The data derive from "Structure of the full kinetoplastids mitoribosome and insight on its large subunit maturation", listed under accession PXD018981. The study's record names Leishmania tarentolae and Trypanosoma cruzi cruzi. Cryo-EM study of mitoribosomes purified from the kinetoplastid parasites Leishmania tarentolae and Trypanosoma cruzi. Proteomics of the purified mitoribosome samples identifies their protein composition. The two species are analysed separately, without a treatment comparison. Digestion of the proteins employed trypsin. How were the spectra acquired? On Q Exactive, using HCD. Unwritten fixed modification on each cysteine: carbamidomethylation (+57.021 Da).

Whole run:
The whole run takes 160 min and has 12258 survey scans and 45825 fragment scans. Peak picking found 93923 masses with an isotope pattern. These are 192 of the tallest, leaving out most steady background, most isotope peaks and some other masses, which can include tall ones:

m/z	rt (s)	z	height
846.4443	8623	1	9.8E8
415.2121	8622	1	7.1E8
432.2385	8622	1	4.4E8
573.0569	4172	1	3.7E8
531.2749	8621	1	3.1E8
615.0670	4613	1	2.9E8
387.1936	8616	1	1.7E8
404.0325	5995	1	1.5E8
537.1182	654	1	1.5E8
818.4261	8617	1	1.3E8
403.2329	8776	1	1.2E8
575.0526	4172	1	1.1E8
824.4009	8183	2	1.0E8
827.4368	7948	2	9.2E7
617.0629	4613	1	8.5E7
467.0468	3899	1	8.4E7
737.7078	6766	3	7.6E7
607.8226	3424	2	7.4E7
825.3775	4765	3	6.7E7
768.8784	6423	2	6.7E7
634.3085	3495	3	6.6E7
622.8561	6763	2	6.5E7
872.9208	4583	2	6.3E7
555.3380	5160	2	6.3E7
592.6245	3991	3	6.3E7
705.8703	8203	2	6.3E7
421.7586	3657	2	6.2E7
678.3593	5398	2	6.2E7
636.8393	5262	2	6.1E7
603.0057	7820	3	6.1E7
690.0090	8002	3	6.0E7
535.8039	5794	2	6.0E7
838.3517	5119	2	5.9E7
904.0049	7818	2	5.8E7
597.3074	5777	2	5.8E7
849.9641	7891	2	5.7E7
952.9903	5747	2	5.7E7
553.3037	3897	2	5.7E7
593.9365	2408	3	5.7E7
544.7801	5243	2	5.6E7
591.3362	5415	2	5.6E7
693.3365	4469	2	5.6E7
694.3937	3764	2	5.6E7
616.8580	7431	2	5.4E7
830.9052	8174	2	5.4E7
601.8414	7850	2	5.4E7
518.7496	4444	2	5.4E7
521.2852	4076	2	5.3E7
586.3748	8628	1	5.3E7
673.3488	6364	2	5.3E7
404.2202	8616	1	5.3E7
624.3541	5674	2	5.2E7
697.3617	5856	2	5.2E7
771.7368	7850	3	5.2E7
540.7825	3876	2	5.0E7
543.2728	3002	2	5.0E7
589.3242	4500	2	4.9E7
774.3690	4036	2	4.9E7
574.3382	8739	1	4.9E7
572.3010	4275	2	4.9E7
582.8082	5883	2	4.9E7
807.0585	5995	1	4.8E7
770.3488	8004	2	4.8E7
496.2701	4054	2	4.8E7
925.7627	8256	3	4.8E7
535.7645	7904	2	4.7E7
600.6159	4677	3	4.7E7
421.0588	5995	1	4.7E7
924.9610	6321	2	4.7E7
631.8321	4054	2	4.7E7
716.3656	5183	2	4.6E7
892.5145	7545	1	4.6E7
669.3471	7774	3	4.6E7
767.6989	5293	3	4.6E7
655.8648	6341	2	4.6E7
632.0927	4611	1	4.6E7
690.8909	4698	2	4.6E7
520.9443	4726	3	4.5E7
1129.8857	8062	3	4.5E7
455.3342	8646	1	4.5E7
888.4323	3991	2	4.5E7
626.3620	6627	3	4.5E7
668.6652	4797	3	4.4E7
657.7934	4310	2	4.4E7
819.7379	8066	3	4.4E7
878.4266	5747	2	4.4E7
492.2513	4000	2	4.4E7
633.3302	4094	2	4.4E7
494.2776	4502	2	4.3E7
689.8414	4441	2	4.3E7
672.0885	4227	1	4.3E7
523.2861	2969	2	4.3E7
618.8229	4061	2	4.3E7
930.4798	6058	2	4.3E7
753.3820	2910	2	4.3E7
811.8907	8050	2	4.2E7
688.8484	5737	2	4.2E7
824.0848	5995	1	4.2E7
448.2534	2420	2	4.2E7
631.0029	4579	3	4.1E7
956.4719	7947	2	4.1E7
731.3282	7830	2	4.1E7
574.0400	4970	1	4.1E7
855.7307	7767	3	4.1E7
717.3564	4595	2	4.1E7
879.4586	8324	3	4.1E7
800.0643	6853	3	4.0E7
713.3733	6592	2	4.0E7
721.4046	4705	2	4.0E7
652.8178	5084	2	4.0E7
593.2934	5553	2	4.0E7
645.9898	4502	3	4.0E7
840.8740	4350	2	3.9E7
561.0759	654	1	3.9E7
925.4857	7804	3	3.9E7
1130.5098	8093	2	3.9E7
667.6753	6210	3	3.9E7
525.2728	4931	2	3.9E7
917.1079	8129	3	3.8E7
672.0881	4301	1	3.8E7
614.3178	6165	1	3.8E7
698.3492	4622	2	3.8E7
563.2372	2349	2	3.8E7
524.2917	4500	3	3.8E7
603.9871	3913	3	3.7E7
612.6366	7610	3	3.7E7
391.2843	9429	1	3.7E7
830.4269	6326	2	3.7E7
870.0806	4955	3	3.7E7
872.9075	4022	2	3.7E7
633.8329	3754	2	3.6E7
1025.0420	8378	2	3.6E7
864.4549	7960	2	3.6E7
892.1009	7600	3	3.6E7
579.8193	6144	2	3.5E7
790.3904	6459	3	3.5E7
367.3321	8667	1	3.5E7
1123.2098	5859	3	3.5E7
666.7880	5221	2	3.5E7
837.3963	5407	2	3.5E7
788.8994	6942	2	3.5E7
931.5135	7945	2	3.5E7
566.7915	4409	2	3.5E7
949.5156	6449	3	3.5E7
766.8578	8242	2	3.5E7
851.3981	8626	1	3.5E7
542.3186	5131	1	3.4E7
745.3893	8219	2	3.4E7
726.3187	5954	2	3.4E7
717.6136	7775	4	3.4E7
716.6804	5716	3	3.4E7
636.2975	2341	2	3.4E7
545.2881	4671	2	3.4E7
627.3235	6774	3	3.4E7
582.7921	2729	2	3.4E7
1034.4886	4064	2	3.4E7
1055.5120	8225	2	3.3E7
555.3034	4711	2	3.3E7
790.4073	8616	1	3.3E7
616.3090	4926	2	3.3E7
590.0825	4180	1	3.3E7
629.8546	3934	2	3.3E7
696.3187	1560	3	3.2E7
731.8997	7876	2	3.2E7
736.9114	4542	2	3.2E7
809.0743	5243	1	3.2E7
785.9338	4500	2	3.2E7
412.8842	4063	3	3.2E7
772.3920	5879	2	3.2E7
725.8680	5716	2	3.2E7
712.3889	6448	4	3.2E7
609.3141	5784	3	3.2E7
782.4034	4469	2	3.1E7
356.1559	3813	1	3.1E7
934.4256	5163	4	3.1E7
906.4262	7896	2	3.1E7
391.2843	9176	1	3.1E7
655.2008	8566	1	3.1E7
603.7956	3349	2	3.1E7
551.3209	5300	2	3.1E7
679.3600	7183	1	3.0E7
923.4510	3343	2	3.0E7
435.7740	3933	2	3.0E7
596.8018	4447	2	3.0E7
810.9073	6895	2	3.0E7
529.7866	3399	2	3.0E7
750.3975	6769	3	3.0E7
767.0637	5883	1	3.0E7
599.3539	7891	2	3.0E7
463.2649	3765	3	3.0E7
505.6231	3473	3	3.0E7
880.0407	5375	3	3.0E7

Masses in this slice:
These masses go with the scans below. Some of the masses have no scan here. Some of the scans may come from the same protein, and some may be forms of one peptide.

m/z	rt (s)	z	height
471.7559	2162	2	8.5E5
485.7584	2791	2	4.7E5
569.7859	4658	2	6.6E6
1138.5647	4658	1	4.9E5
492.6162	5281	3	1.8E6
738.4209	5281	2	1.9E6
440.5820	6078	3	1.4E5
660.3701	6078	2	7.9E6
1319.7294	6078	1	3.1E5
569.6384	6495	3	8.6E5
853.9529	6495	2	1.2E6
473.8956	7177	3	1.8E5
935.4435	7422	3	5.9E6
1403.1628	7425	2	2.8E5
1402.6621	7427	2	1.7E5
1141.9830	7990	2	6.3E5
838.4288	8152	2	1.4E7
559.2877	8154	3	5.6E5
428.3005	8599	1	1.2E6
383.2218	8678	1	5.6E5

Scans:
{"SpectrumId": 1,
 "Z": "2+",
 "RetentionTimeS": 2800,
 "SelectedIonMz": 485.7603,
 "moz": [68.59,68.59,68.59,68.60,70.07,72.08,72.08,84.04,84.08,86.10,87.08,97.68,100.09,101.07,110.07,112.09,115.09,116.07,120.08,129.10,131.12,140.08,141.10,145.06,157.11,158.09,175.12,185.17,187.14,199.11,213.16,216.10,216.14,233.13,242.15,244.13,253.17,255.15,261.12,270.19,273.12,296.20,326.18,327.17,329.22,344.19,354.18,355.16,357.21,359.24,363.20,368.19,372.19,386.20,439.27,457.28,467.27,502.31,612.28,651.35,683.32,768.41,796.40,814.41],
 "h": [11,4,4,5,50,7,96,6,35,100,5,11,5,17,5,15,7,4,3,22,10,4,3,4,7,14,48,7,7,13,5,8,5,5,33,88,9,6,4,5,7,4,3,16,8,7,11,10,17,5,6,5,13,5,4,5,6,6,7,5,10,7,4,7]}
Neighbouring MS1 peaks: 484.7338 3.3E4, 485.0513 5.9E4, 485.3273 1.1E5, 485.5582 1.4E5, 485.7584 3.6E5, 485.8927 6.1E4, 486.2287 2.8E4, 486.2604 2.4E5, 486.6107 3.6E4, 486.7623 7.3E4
Fragment annotation: [(84.04, "imm(E-H2O)"), (86.10, "imm(L/I)"), (112.09, "imm(R-NH3)"), (157.11, "y1-H2O"), (158.09, "y1-NH3"), (175.12, "y1"), (270.19, "y2-H2O"), (326.18, "y5²⁺"), (359.24, "y3"), (612.28, "b4"), (651.35, "y5"), (683.32, "b5"), (768.41, "a6"), (796.40, "b6"), (814.41, "y6")]
Peptide matches: {"RYYEALR": "likely, 80%"}
From: DNA photolyase, putative (LtaPh_0903600, A0A640K9A1), if the peptide is right

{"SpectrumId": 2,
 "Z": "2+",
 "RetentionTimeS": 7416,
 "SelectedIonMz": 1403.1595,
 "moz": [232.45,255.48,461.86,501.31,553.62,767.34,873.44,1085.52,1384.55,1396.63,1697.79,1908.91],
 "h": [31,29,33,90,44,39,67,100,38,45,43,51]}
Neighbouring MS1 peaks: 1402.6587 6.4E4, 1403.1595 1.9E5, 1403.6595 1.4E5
Fragment annotation: [(501.31, "y5"), (767.34, "b7"), (873.44, "y9"), (1085.52, "y11"), (1396.63, "y14"), (1908.91, "y19")]
Peptide matches: {"GTDFAFQEVIATQSSHPDAGEDAALAR as its M+1 isotope": "possible, 55%"}
From: DNA photolyase, putative (LtaPh_0903600, A0A640K9A1), if the peptide is right

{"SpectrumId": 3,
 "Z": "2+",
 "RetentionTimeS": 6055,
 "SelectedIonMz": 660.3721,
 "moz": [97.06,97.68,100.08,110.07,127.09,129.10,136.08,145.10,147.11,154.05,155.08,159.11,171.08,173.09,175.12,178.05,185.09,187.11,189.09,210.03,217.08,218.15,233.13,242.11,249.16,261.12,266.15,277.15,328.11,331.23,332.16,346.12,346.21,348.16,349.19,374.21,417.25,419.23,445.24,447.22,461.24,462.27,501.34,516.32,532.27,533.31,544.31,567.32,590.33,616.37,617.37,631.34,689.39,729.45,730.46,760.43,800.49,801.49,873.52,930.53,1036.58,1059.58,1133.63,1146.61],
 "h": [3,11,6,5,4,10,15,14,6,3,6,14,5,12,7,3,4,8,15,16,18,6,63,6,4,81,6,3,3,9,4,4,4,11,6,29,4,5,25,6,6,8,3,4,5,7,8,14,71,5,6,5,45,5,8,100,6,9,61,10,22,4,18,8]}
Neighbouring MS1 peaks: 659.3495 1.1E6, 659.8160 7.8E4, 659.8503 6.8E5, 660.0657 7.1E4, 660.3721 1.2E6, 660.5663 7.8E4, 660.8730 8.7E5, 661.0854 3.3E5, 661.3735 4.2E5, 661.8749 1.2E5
Fragment annotation: [(136.08, "imm(Y)"), (159.11, "a2"), (175.12, "y1"), (185.09, "int SP"), (187.11, "b2"), (233.13, "int PY-CO"), (249.16, "int YI-CO"), (261.12, "int PY"), (266.15, "b3-H2O"), (277.15, "int YI"), (332.16, "y3-NH3"), (348.16, "int SPY"), (374.21, "int PYI"), (419.23, "a4"), (445.24, "y4-NH3"), (447.22, "b4"), (461.24, "int SPYI"), (462.27, "y4"), (533.31, "y5"), (544.31, "int PYIAV"), (567.32, "y11²⁺"), (590.33, "y6"), (631.34, "b6"), (689.39, "y7"), (760.43, "y8"), (873.52, "y9"), (1036.58, "y10"), (1133.63, "y11")]
Peptide matches: {"VSPYIAVGALSSR": "confident, 99%"}
From: DNA photolyase, putative (LtaPh_0903600, A0A640K9A1)
Likely also present: ATSEEALDAVLAK (2+, m/z 659.35): y1 147.11, b2 173.09, y2 218.15, y3 331.23, y5 501.34, y6 616.37, y7 729.45, y8 800.49

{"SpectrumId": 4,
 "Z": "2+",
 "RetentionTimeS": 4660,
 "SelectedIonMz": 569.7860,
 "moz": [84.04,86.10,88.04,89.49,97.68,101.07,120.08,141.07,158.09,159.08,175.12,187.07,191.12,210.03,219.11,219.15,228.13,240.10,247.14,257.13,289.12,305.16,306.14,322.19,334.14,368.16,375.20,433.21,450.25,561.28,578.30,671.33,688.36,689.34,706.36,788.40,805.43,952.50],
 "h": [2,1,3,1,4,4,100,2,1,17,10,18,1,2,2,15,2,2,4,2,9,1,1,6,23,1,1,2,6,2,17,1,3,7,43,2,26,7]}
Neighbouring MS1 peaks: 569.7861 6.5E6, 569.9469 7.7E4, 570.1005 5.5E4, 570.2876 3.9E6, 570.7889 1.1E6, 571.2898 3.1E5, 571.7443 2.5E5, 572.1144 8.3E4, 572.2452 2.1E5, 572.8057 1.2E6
Fragment annotation: [(84.04, "imm(Q-NH3)"), (88.04, "a1"), (101.07, "imm(Q)"), (120.08, "imm(F)"), (158.09, "y1-NH3"), (159.08, "a2"), (175.12, "y1"), (187.07, "b2"), (191.12, "int AF-CO"), (219.11, "int AF"), (219.15, "int FV-CO"), (228.13, "int VQ"), (247.14, "int FV"), (257.13, "int QQ"), (305.16, "y2-NH3"), (306.14, "a3"), (322.19, "y2"), (334.14, "b3"), (375.20, "int FVQ"), (433.21, "b4"), (450.25, "y3"), (561.28, "parent-NH3²⁺"), (578.30, "y4"), (706.36, "y5"), (788.40, "y6-NH3"), (805.43, "y6"), (952.50, "y7")]
Peptide matches: {"DAFVQQQFR": "confident, 99%"}
From: DNA photolyase, putative (LtaPh_0903600, A0A640K9A1)

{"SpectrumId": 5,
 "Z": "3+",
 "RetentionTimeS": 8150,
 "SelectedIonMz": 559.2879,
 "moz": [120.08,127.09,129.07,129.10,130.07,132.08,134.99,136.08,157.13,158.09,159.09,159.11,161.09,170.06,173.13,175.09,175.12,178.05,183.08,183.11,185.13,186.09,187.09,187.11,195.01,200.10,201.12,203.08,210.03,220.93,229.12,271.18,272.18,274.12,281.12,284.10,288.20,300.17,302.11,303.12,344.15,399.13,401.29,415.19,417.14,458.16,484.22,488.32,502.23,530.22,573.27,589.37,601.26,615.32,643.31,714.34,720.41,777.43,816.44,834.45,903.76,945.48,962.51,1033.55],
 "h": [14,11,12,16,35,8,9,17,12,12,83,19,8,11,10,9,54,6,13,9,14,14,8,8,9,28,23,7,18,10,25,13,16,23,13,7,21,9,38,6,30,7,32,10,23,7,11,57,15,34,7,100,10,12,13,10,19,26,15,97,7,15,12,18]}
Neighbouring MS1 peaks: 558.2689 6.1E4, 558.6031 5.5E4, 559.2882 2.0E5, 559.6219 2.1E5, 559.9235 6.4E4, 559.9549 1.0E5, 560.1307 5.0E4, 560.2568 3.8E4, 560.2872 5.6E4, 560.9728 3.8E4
Fragment annotation: [(157.13, "int LA-CO"), (158.09, "y1-NH3"), (159.09, "imm(W)"), (175.12, "y1"), (185.13, "int LA"), (186.09, "int QG"), (200.10, "int AQ"), (201.12, "a2"), (229.12, "b2"), (271.18, "y2-NH3"), (272.18, "int WL-CO"), (274.12, "int DW-CO"), (288.20, "y2"), (300.17, "int WL"), (302.11, "int DW"), (344.15, "b3"), (401.29, "y3"), (417.14, "int DDW"), (488.32, "y4"), (502.23, "a4"), (530.22, "b4"), (589.37, "y5"), (615.32, "a5"), (643.31, "b5"), (714.34, "b6"), (720.41, "y6"), (777.43, "y7"), (816.44, "y8-H2O"), (834.45, "y8"), (945.48, "y9-NH3"), (962.51, "y9"), (1033.55, "y10")]
Peptide matches: {"LDDWLAQGGMTSLLR": "confident, 99%"}
From: DNA photolyase, putative (LtaPh_0903600, A0A640K9A1)

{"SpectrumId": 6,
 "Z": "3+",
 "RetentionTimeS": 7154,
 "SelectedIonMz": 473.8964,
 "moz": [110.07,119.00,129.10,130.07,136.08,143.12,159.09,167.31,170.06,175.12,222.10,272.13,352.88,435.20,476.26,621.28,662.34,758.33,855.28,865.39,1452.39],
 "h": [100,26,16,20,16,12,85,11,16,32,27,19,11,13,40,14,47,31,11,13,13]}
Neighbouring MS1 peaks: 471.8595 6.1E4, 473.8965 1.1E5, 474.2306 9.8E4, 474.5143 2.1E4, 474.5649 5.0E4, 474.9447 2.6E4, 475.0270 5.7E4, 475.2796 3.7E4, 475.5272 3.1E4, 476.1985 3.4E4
Fragment annotation: [(110.07, "imm(H)"), (136.08, "imm(Y)"), (159.09, "imm(W)"), (175.12, "y1"), (272.13, "b2"), (435.20, "b3"), (476.26, "y4"), (621.28, "b4"), (662.34, "y5"), (758.33, "b5")]
Peptide matches: {"RDYWHWMGLR": "confident, 99%"}
From: DNA photolyase, putative (LtaPh_0903600, A0A640K9A1)

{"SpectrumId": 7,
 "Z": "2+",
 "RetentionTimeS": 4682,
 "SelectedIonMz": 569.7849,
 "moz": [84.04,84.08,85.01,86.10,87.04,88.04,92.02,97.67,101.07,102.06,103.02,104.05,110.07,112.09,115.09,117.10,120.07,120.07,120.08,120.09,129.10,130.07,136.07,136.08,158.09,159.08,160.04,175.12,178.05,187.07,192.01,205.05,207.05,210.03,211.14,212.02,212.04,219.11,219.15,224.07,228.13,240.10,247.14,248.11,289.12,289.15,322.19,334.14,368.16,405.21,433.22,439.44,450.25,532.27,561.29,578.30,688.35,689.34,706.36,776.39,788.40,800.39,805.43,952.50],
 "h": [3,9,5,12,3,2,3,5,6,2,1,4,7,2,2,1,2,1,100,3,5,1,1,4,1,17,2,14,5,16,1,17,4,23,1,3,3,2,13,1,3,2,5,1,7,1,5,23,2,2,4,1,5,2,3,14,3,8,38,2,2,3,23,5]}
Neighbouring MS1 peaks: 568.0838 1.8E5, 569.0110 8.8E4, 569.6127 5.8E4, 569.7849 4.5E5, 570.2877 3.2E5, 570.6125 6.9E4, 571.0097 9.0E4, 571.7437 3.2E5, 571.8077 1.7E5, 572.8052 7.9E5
The same precursor as scan 4 and at about the same time. Shared peaks include that scan's b3, y1, y2, y3, y4, y5, y6 and y7.
Fragment annotation: [(84.04, "imm(Q-NH3)"), (88.04, "a1"), (101.07, "imm(Q)"), (112.09, "imm(R-NH3)"), (120.08, "imm(F)"), (158.09, "y1-NH3"), (159.08, "a2"), (175.12, "y1"), (187.07, "b2"), (219.11, "int AF"), (219.15, "int FV-CO"), (228.13, "int VQ"), (247.14, "int FV"), (322.19, "y2"), (334.14, "b3"), (450.25, "y3"), (578.30, "y4"), (706.36, "y5"), (788.40, "y6-NH3"), (805.43, "y6"), (952.50, "y7")]
Peptide matches: {"DAFVQQQFR": "confident, 99%"}
From: DNA photolyase, putative (LtaPh_0903600, A0A640K9A1)

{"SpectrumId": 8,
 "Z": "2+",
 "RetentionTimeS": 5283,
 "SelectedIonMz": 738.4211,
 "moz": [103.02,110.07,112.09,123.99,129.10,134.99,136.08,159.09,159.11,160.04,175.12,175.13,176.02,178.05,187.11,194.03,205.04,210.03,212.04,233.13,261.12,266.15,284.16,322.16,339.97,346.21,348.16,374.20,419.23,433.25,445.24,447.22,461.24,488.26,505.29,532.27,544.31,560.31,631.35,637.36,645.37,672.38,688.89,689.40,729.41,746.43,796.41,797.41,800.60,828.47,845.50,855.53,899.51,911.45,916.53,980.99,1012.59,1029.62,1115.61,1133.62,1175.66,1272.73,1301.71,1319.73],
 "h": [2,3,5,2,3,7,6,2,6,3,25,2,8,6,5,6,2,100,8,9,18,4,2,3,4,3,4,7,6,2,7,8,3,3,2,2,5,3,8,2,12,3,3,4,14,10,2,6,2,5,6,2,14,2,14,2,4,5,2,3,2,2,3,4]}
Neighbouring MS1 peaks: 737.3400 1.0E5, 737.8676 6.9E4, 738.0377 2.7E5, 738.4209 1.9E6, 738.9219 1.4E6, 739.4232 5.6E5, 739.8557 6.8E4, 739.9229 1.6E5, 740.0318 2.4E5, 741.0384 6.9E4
Relative to scan 3, this peptide measures about 156.10 Da heavier. The peaks in common include scan 3's b2, b4, b6 and y1. Shifted by that mass: that scan's y5 to 689.40 (y6 here), y6 to 746.43 (y7 here), y7 to 845.50 (y8 here), y8 to 916.53 (y9 here), y9 to 1029.62 (y10 here).
Fragment annotation: [(112.09, "imm(R-NH3)"), (136.08, "imm(Y)"), (159.11, "a2"), (175.12, "y1"), (187.11, "b2"), (266.15, "b3-H2O"), (284.16, "b3"), (348.16, "int SPY"), (419.23, "a4"), (445.24, "int PYIA"), (447.22, "b4"), (461.24, "int SPYI"), (488.26, "y4-NH3"), (505.29, "y4"), (544.31, "int PYIAV"), (560.31, "b5"), (631.35, "b6"), (645.37, "y12²⁺"), (672.38, "y6-NH3"), (688.89, "y13²⁺"), (689.40, "y6"), (746.43, "y7"), (828.47, "y8-NH3"), (845.50, "y8"), (899.51, "y9-NH3"), (916.53, "y9"), (1012.59, "y10-NH3"), (1029.62, "y10"), (1175.66, "y11-NH3")]
Peptide matches: {"VSPYIAVGALSSRR": "confident, 99%"}
From: DNA photolyase, putative (LtaPh_0903600, A0A640K9A1)

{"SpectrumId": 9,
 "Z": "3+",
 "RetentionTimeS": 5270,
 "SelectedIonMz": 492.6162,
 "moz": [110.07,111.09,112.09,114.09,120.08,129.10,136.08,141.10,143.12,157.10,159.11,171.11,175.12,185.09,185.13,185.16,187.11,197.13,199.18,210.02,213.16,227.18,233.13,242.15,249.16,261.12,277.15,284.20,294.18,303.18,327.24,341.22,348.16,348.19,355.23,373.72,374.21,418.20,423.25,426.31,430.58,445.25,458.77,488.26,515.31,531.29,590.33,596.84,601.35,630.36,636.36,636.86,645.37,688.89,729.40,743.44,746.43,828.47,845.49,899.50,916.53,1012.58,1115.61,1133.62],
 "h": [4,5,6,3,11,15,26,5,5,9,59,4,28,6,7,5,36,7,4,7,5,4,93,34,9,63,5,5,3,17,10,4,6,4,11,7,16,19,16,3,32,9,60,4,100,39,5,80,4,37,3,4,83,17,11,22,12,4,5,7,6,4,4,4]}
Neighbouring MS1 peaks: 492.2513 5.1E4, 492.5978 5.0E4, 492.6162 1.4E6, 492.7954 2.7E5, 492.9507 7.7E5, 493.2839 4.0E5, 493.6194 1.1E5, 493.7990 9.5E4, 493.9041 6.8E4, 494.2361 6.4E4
Same neutral mass as scan 8, in a different charge state and at about the same time. Recurring here: scan 8's b2, y1, y7, y8, y9, y12²⁺ and y13²⁺.
Fragment annotation: [(112.09, "imm(R-NH3)"), (129.10, "int VG-CO"), (136.08, "imm(Y)"), (143.12, "int AV-CO"), (157.10, "int VG"), (159.11, "a2"), (171.11, "int AV"), (175.12, "y1"), (185.09, "int SP"), (185.13, "int IA"), (187.11, "b2"), (233.13, "int PY-CO"), (242.15, "int GAL"), (249.16, "int YI-CO"), (261.12, "int PY"), (277.15, "int YI"), (284.20, "int IAV"), (341.22, "int IAVG"), (348.16, "int SPY"), (348.19, "int YIA"), (373.72, "y7²⁺"), (374.21, "int PYI"), (423.25, "y8²⁺"), (430.58, "y12³⁺"), (445.25, "int PYIA"), (458.77, "y9²⁺"), (488.26, "y4-NH3"), (515.31, "y10²⁺"), (596.84, "y11²⁺"), (601.35, "y5-NH3"), (636.36, "y12-H2O²⁺"), (636.86, "y12-NH3²⁺"), (645.37, "y12²⁺"), (688.89, "y13²⁺"), (729.40, "y7-NH3"), (746.43, "y7"), (828.47, "y8-NH3"), (845.49, "y8"), (899.50, "y9-NH3"), (916.53, "y9"), (1012.58, "y10-NH3")]
Peptide matches: {"VSPYIAVGALSSRR": "confident, 99%"}
From: DNA photolyase, putative (LtaPh_0903600, A0A640K9A1)

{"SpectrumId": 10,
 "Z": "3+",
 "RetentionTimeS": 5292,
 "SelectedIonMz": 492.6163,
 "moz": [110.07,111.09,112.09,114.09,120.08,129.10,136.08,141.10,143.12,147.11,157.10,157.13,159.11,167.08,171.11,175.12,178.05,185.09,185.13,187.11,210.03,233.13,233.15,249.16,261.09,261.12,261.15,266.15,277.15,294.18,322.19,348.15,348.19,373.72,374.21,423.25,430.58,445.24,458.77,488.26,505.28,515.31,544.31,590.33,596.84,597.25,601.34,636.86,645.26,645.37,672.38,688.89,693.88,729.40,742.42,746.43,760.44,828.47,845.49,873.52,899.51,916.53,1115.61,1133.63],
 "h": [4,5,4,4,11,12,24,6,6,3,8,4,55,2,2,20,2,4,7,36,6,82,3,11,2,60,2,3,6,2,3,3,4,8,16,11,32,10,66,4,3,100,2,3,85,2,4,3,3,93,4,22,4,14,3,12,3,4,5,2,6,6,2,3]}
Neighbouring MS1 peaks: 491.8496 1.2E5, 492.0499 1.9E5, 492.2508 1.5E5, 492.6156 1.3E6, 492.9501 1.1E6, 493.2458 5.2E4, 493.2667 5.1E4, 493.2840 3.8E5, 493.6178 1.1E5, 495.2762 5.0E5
The same precursor as scan 9 and at about the same time. The peaks in common include scan 9's y8²⁺, y9, y9²⁺, y10²⁺, y11²⁺, y12²⁺, y12³⁺ and y13²⁺.
Fragment annotation: [(112.09, "imm(R-NH3)"), (129.10, "int VG-CO"), (136.08, "imm(Y)"), (143.12, "int AV-CO"), (157.10, "int VG"), (157.13, "int IA-CO"), (159.11, "a2"), (167.08, "int SP-H2O"), (171.11, "int AV"), (175.12, "y1"), (185.09, "int SP"), (185.13, "int IA"), (187.11, "b2"), (233.13, "int PY-CO"), (249.16, "int YI-CO"), (261.12, "int PY"), (266.15, "b3-H2O"), (277.15, "int YI"), (348.15, "int SPY"), (348.19, "int YIA"), (373.72, "y7²⁺"), (374.21, "int PYI"), (423.25, "y8²⁺"), (430.58, "y12³⁺"), (445.24, "int PYIA"), (458.77, "y9²⁺"), (488.26, "y4-NH3"), (505.28, "y4"), (515.31, "y10²⁺"), (544.31, "int PYIAV"), (596.84, "y11²⁺"), (601.34, "y5-NH3"), (645.37, "y12²⁺"), (672.38, "y6-NH3"), (688.89, "y13²⁺"), (729.40, "y7-NH3"), (746.43, "y7"), (828.47, "y8-NH3"), (845.49, "y8"), (899.51, "y9-NH3"), (916.53, "y9")]
Peptide matches: {"VSPYIAVGALSSRR": "confident, 99%"}
From: DNA photolyase, putative (LtaPh_0903600, A0A640K9A1)

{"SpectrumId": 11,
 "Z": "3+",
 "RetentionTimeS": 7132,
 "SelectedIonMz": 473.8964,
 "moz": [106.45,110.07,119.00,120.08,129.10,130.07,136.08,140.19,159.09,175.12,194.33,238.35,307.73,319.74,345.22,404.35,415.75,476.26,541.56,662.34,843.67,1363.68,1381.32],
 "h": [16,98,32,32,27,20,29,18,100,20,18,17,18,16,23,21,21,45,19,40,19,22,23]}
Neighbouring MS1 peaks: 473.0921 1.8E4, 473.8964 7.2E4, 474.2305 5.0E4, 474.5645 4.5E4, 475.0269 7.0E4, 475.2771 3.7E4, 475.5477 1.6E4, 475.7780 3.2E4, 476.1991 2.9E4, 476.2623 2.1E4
Same precursor as scan 6 and at about the same time. Recurring here: scan 6's y1, y4 and y5.
Fragment annotation: [(110.07, "imm(H)"), (136.08, "imm(Y)"), (159.09, "imm(W)"), (175.12, "y1"), (345.22, "y3"), (476.26, "y4"), (662.34, "y5")]
Peptide matches: {"RDYWHWMGLR": "probable, 90%"}
From: DNA photolyase, putative (LtaPh_0903600, A0A640K9A1)

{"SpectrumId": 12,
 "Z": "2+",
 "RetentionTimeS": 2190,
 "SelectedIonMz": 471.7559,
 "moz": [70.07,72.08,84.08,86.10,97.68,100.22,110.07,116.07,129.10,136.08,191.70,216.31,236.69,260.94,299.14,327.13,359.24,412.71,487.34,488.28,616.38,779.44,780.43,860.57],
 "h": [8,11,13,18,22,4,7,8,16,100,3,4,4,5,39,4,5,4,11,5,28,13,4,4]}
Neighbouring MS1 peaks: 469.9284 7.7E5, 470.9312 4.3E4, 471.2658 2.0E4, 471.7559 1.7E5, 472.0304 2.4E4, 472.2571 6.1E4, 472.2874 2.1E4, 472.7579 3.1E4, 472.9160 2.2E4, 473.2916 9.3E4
Fragment annotation: [(84.08, "imm(K-NH3)"), (86.10, "imm(L/I)"), (129.10, "y1-H2O"), (136.08, "imm(Y)"), (299.14, "a2"), (327.13, "b2"), (487.34, "y4"), (616.38, "y5"), (779.44, "y6")]
Peptide matches: {"YYEALRK": "probable, 95%"}
From: DNA photolyase, putative (LtaPh_0903600, A0A640K9A1)

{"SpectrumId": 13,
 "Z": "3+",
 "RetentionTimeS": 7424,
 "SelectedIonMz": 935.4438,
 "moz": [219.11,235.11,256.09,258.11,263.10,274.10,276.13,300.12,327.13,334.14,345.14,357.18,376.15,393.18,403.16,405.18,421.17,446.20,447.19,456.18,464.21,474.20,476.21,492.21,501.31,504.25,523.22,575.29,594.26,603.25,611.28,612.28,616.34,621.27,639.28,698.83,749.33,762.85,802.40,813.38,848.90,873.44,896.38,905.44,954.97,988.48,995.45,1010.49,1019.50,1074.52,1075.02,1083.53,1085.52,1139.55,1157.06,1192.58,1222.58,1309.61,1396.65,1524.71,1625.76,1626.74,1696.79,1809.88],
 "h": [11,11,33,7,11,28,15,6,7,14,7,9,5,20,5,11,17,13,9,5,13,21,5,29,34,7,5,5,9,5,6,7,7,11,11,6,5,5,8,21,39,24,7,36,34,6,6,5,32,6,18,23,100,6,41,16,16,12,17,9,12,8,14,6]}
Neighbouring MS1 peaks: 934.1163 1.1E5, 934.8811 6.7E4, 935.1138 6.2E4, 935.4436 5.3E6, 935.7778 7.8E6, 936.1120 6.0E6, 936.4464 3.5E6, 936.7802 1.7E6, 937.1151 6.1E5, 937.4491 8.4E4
Fragment annotation: [(219.11, "int FA"), (235.11, "int DF-CO"), (256.09, "b3-H2O"), (258.11, "int QE"), (263.10, "int DF"), (274.10, "b3"), (276.13, "int FQ"), (334.14, "int DFA"), (357.18, "int QEV"), (393.18, "a4"), (403.16, "b4-H2O"), (405.18, "int FQE"), (421.17, "b4"), (464.21, "a5"), (474.20, "b5-H2O"), (492.21, "b5"), (501.31, "y5"), (611.28, "a6"), (616.34, "y6"), (621.27, "b6-H2O"), (639.28, "b6"), (698.83, "y14²⁺"), (749.33, "b7-H2O"), (762.85, "y15²⁺"), (802.40, "y8"), (813.38, "y16²⁺"), (848.90, "y17²⁺"), (873.44, "y9"), (896.38, "b8"), (905.44, "y18²⁺"), (954.97, "y19²⁺"), (988.48, "y10"), (995.45, "b9"), (1010.49, "y20-H2O²⁺"), (1019.50, "y20²⁺"), (1074.52, "y21-H2O²⁺"), (1075.02, "y21-NH3²⁺"), (1083.53, "y21²⁺"), (1085.52, "y11"), (1157.06, "y22²⁺"), (1192.58, "y23²⁺"), (1222.58, "y12"), (1309.61, "y13"), (1396.65, "y14"), (1524.71, "y15"), (1625.76, "y16"), (1696.79, "y17"), (1809.88, "y18")]
Peptide matches: {"GTDFAFQEVIATQSSHPDAGEDAALAR": "confident, 99%"}
From: DNA photolyase, putative (LtaPh_0903600, A0A640K9A1)

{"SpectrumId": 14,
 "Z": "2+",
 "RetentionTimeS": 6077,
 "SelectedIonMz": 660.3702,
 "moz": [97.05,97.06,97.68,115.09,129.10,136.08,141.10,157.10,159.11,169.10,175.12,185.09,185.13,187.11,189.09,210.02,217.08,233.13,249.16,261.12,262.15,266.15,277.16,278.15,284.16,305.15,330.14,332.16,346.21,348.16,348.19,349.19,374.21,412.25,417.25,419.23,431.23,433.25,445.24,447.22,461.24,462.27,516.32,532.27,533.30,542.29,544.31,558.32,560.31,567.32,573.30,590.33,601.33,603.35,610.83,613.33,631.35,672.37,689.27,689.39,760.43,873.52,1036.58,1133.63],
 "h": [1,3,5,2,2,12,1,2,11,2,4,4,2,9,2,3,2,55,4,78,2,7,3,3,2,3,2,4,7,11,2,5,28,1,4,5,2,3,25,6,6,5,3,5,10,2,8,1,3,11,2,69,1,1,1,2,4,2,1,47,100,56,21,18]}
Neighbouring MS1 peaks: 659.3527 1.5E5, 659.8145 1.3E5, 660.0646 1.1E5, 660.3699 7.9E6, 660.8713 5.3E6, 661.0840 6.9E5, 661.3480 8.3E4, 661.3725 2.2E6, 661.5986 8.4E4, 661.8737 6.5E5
The same precursor as scan 3 and at about the same time. The peaks in common include scan 3's y5, y6, y7, y8, y9, y10, y11 and y11²⁺.
Fragment annotation: [(129.10, "int VG-CO"), (136.08, "imm(Y)"), (157.10, "int VG"), (159.11, "a2"), (169.10, "b2-H2O"), (175.12, "y1"), (185.09, "int SP"), (185.13, "int IA"), (187.11, "b2"), (233.13, "int PY-CO"), (249.16, "int YI-CO"), (261.12, "int PY"), (262.15, "y2"), (266.15, "b3-H2O"), (277.16, "int YI"), (284.16, "b3"), (330.14, "int SPY-H2O"), (332.16, "y3-NH3"), (348.16, "int SPY"), (348.19, "int YIA"), (349.19, "y3"), (374.21, "int PYI"), (419.23, "a4"), (445.24, "y4-NH3"), (447.22, "b4"), (461.24, "int SPYI"), (462.27, "y4"), (533.30, "y5"), (542.29, "b5-H2O"), (544.31, "int PYIAV"), (560.31, "b5"), (567.32, "y11²⁺"), (573.30, "y6-NH3"), (590.33, "y6"), (601.33, "int PYIAVG"), (603.35, "a6"), (610.83, "y12²⁺"), (613.33, "b6-H2O"), (631.35, "b6"), (672.37, "y7-NH3"), (689.39, "y7"), (760.43, "y8"), (873.52, "y9"), (1036.58, "y10"), (1133.63, "y11")]
Peptide matches: {"VSPYIAVGALSSR": "confident, 99%"}
From: DNA photolyase, putative (LtaPh_0903600, A0A640K9A1)

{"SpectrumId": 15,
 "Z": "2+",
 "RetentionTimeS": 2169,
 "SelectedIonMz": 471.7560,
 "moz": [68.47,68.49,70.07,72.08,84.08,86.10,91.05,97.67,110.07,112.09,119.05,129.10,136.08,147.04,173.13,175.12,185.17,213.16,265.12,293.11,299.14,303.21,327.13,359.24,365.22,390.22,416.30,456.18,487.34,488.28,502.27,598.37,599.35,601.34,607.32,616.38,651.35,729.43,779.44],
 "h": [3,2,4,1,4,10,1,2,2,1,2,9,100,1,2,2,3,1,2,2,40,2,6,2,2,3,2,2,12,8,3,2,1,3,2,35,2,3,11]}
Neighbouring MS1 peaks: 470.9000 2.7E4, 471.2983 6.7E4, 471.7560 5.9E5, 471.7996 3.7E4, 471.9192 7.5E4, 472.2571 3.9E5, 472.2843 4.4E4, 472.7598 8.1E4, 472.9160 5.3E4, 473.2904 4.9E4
The same precursor as scan 12 and at about the same time. Recurring here: scan 12's b2, y4, y5 and y6.
Fragment annotation: [(84.08, "imm(K-NH3)"), (86.10, "imm(L/I)"), (112.09, "imm(R-NH3)"), (129.10, "y1-H2O"), (136.08, "imm(Y)"), (265.12, "int YE-CO"), (293.11, "int YE"), (299.14, "a2"), (303.21, "y2"), (327.13, "b2"), (390.22, "y6²⁺"), (416.30, "y3"), (456.18, "b3"), (487.34, "y4"), (598.37, "y5-H2O"), (599.35, "y5-NH3"), (616.38, "y5"), (779.44, "y6")]
Peptide matches: {"YYEALRK": "confident, 99%"}
From: DNA photolyase, putative (LtaPh_0903600, A0A640K9A1)

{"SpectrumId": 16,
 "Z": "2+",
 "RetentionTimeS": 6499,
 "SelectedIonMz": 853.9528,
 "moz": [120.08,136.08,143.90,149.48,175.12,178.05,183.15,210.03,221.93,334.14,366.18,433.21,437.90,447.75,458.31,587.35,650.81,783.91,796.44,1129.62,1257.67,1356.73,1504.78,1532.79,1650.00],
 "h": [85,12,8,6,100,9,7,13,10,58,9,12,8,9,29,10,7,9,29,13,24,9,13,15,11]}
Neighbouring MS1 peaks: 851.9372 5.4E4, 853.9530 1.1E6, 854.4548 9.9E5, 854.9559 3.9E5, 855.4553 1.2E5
Against scan 4, the neutral mass is about 568.33 Da heavier. The peaks in common include that scan's b3, b4 and y1.
Fragment annotation: [(120.08, "imm(F)"), (175.12, "y1"), (334.14, "b3"), (433.21, "b4"), (458.31, "y4"), (587.35, "y5"), (796.44, "y13²⁺"), (1129.62, "y9-NH3"), (1257.67, "y10-NH3"), (1356.73, "y11-NH3"), (1504.78, "a13"), (1532.79, "b13")]
Peptide matches: {"DAFVQQQFREGLLR": "probable, 90%"}
From: DNA photolyase, putative (LtaPh_0903600, A0A640K9A1)

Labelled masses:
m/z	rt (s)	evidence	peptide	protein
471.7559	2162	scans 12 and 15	YYEALRK	DNA photolyase, putative (A0A640K9A1)
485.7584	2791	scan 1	RYYEALR (uncertain)	DNA photolyase, putative (A0A640K9A1), if the peptide is right
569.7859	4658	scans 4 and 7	DAFVQQQFR	DNA photolyase, putative (A0A640K9A1)
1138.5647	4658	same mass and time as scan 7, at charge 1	DAFVQQQFR	DNA photolyase, putative (A0A640K9A1)
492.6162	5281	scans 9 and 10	VSPYIAVGALSSRR	DNA photolyase, putative (A0A640K9A1)
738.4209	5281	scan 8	VSPYIAVGALSSRR	DNA photolyase, putative (A0A640K9A1)
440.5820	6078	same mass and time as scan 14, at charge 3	VSPYIAVGALSSR	DNA photolyase, putative (A0A640K9A1)
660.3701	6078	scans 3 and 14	VSPYIAVGALSSR	DNA photolyase, putative (A0A640K9A1)
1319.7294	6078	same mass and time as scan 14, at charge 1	VSPYIAVGALSSR	DNA photolyase, putative (A0A640K9A1)
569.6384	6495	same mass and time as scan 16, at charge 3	DAFVQQQFREGLLR	DNA photolyase, putative (A0A640K9A1)
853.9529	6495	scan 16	DAFVQQQFREGLLR	DNA photolyase, putative (A0A640K9A1)
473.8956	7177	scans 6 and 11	RDYWHWMGLR	DNA photolyase, putative (A0A640K9A1)
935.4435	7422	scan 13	GTDFAFQEVIATQSSHPDAGEDAALAR	DNA photolyase, putative (A0A640K9A1)
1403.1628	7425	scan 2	GTDFAFQEVIATQSSHPDAGEDAALAR as its M+1 isotope (uncertain)	DNA photolyase, putative (A0A640K9A1), if the peptide is right
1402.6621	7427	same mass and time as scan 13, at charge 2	GTDFAFQEVIATQSSHPDAGEDAALAR	DNA photolyase, putative (A0A640K9A1)
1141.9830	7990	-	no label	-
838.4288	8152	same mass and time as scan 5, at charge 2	LDDWLAQGGMTSLLR	DNA photolyase, putative (A0A640K9A1)
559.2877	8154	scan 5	LDDWLAQGGMTSLLR	DNA photolyase, putative (A0A640K9A1)
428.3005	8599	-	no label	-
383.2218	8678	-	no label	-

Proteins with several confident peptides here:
- Scans 3, 4, 5, 6, 7, 8, 9, 10, 11, 12, 13, 14, 15 and 16: 8 peptides of DNA photolyase, putative (LtaPh_0903600, A0A640K9A1). These scans cover residues 683-724, 743-763, 771-784 and 788-797 of its 1078 residues. Scans 1 and 2 may belong here too.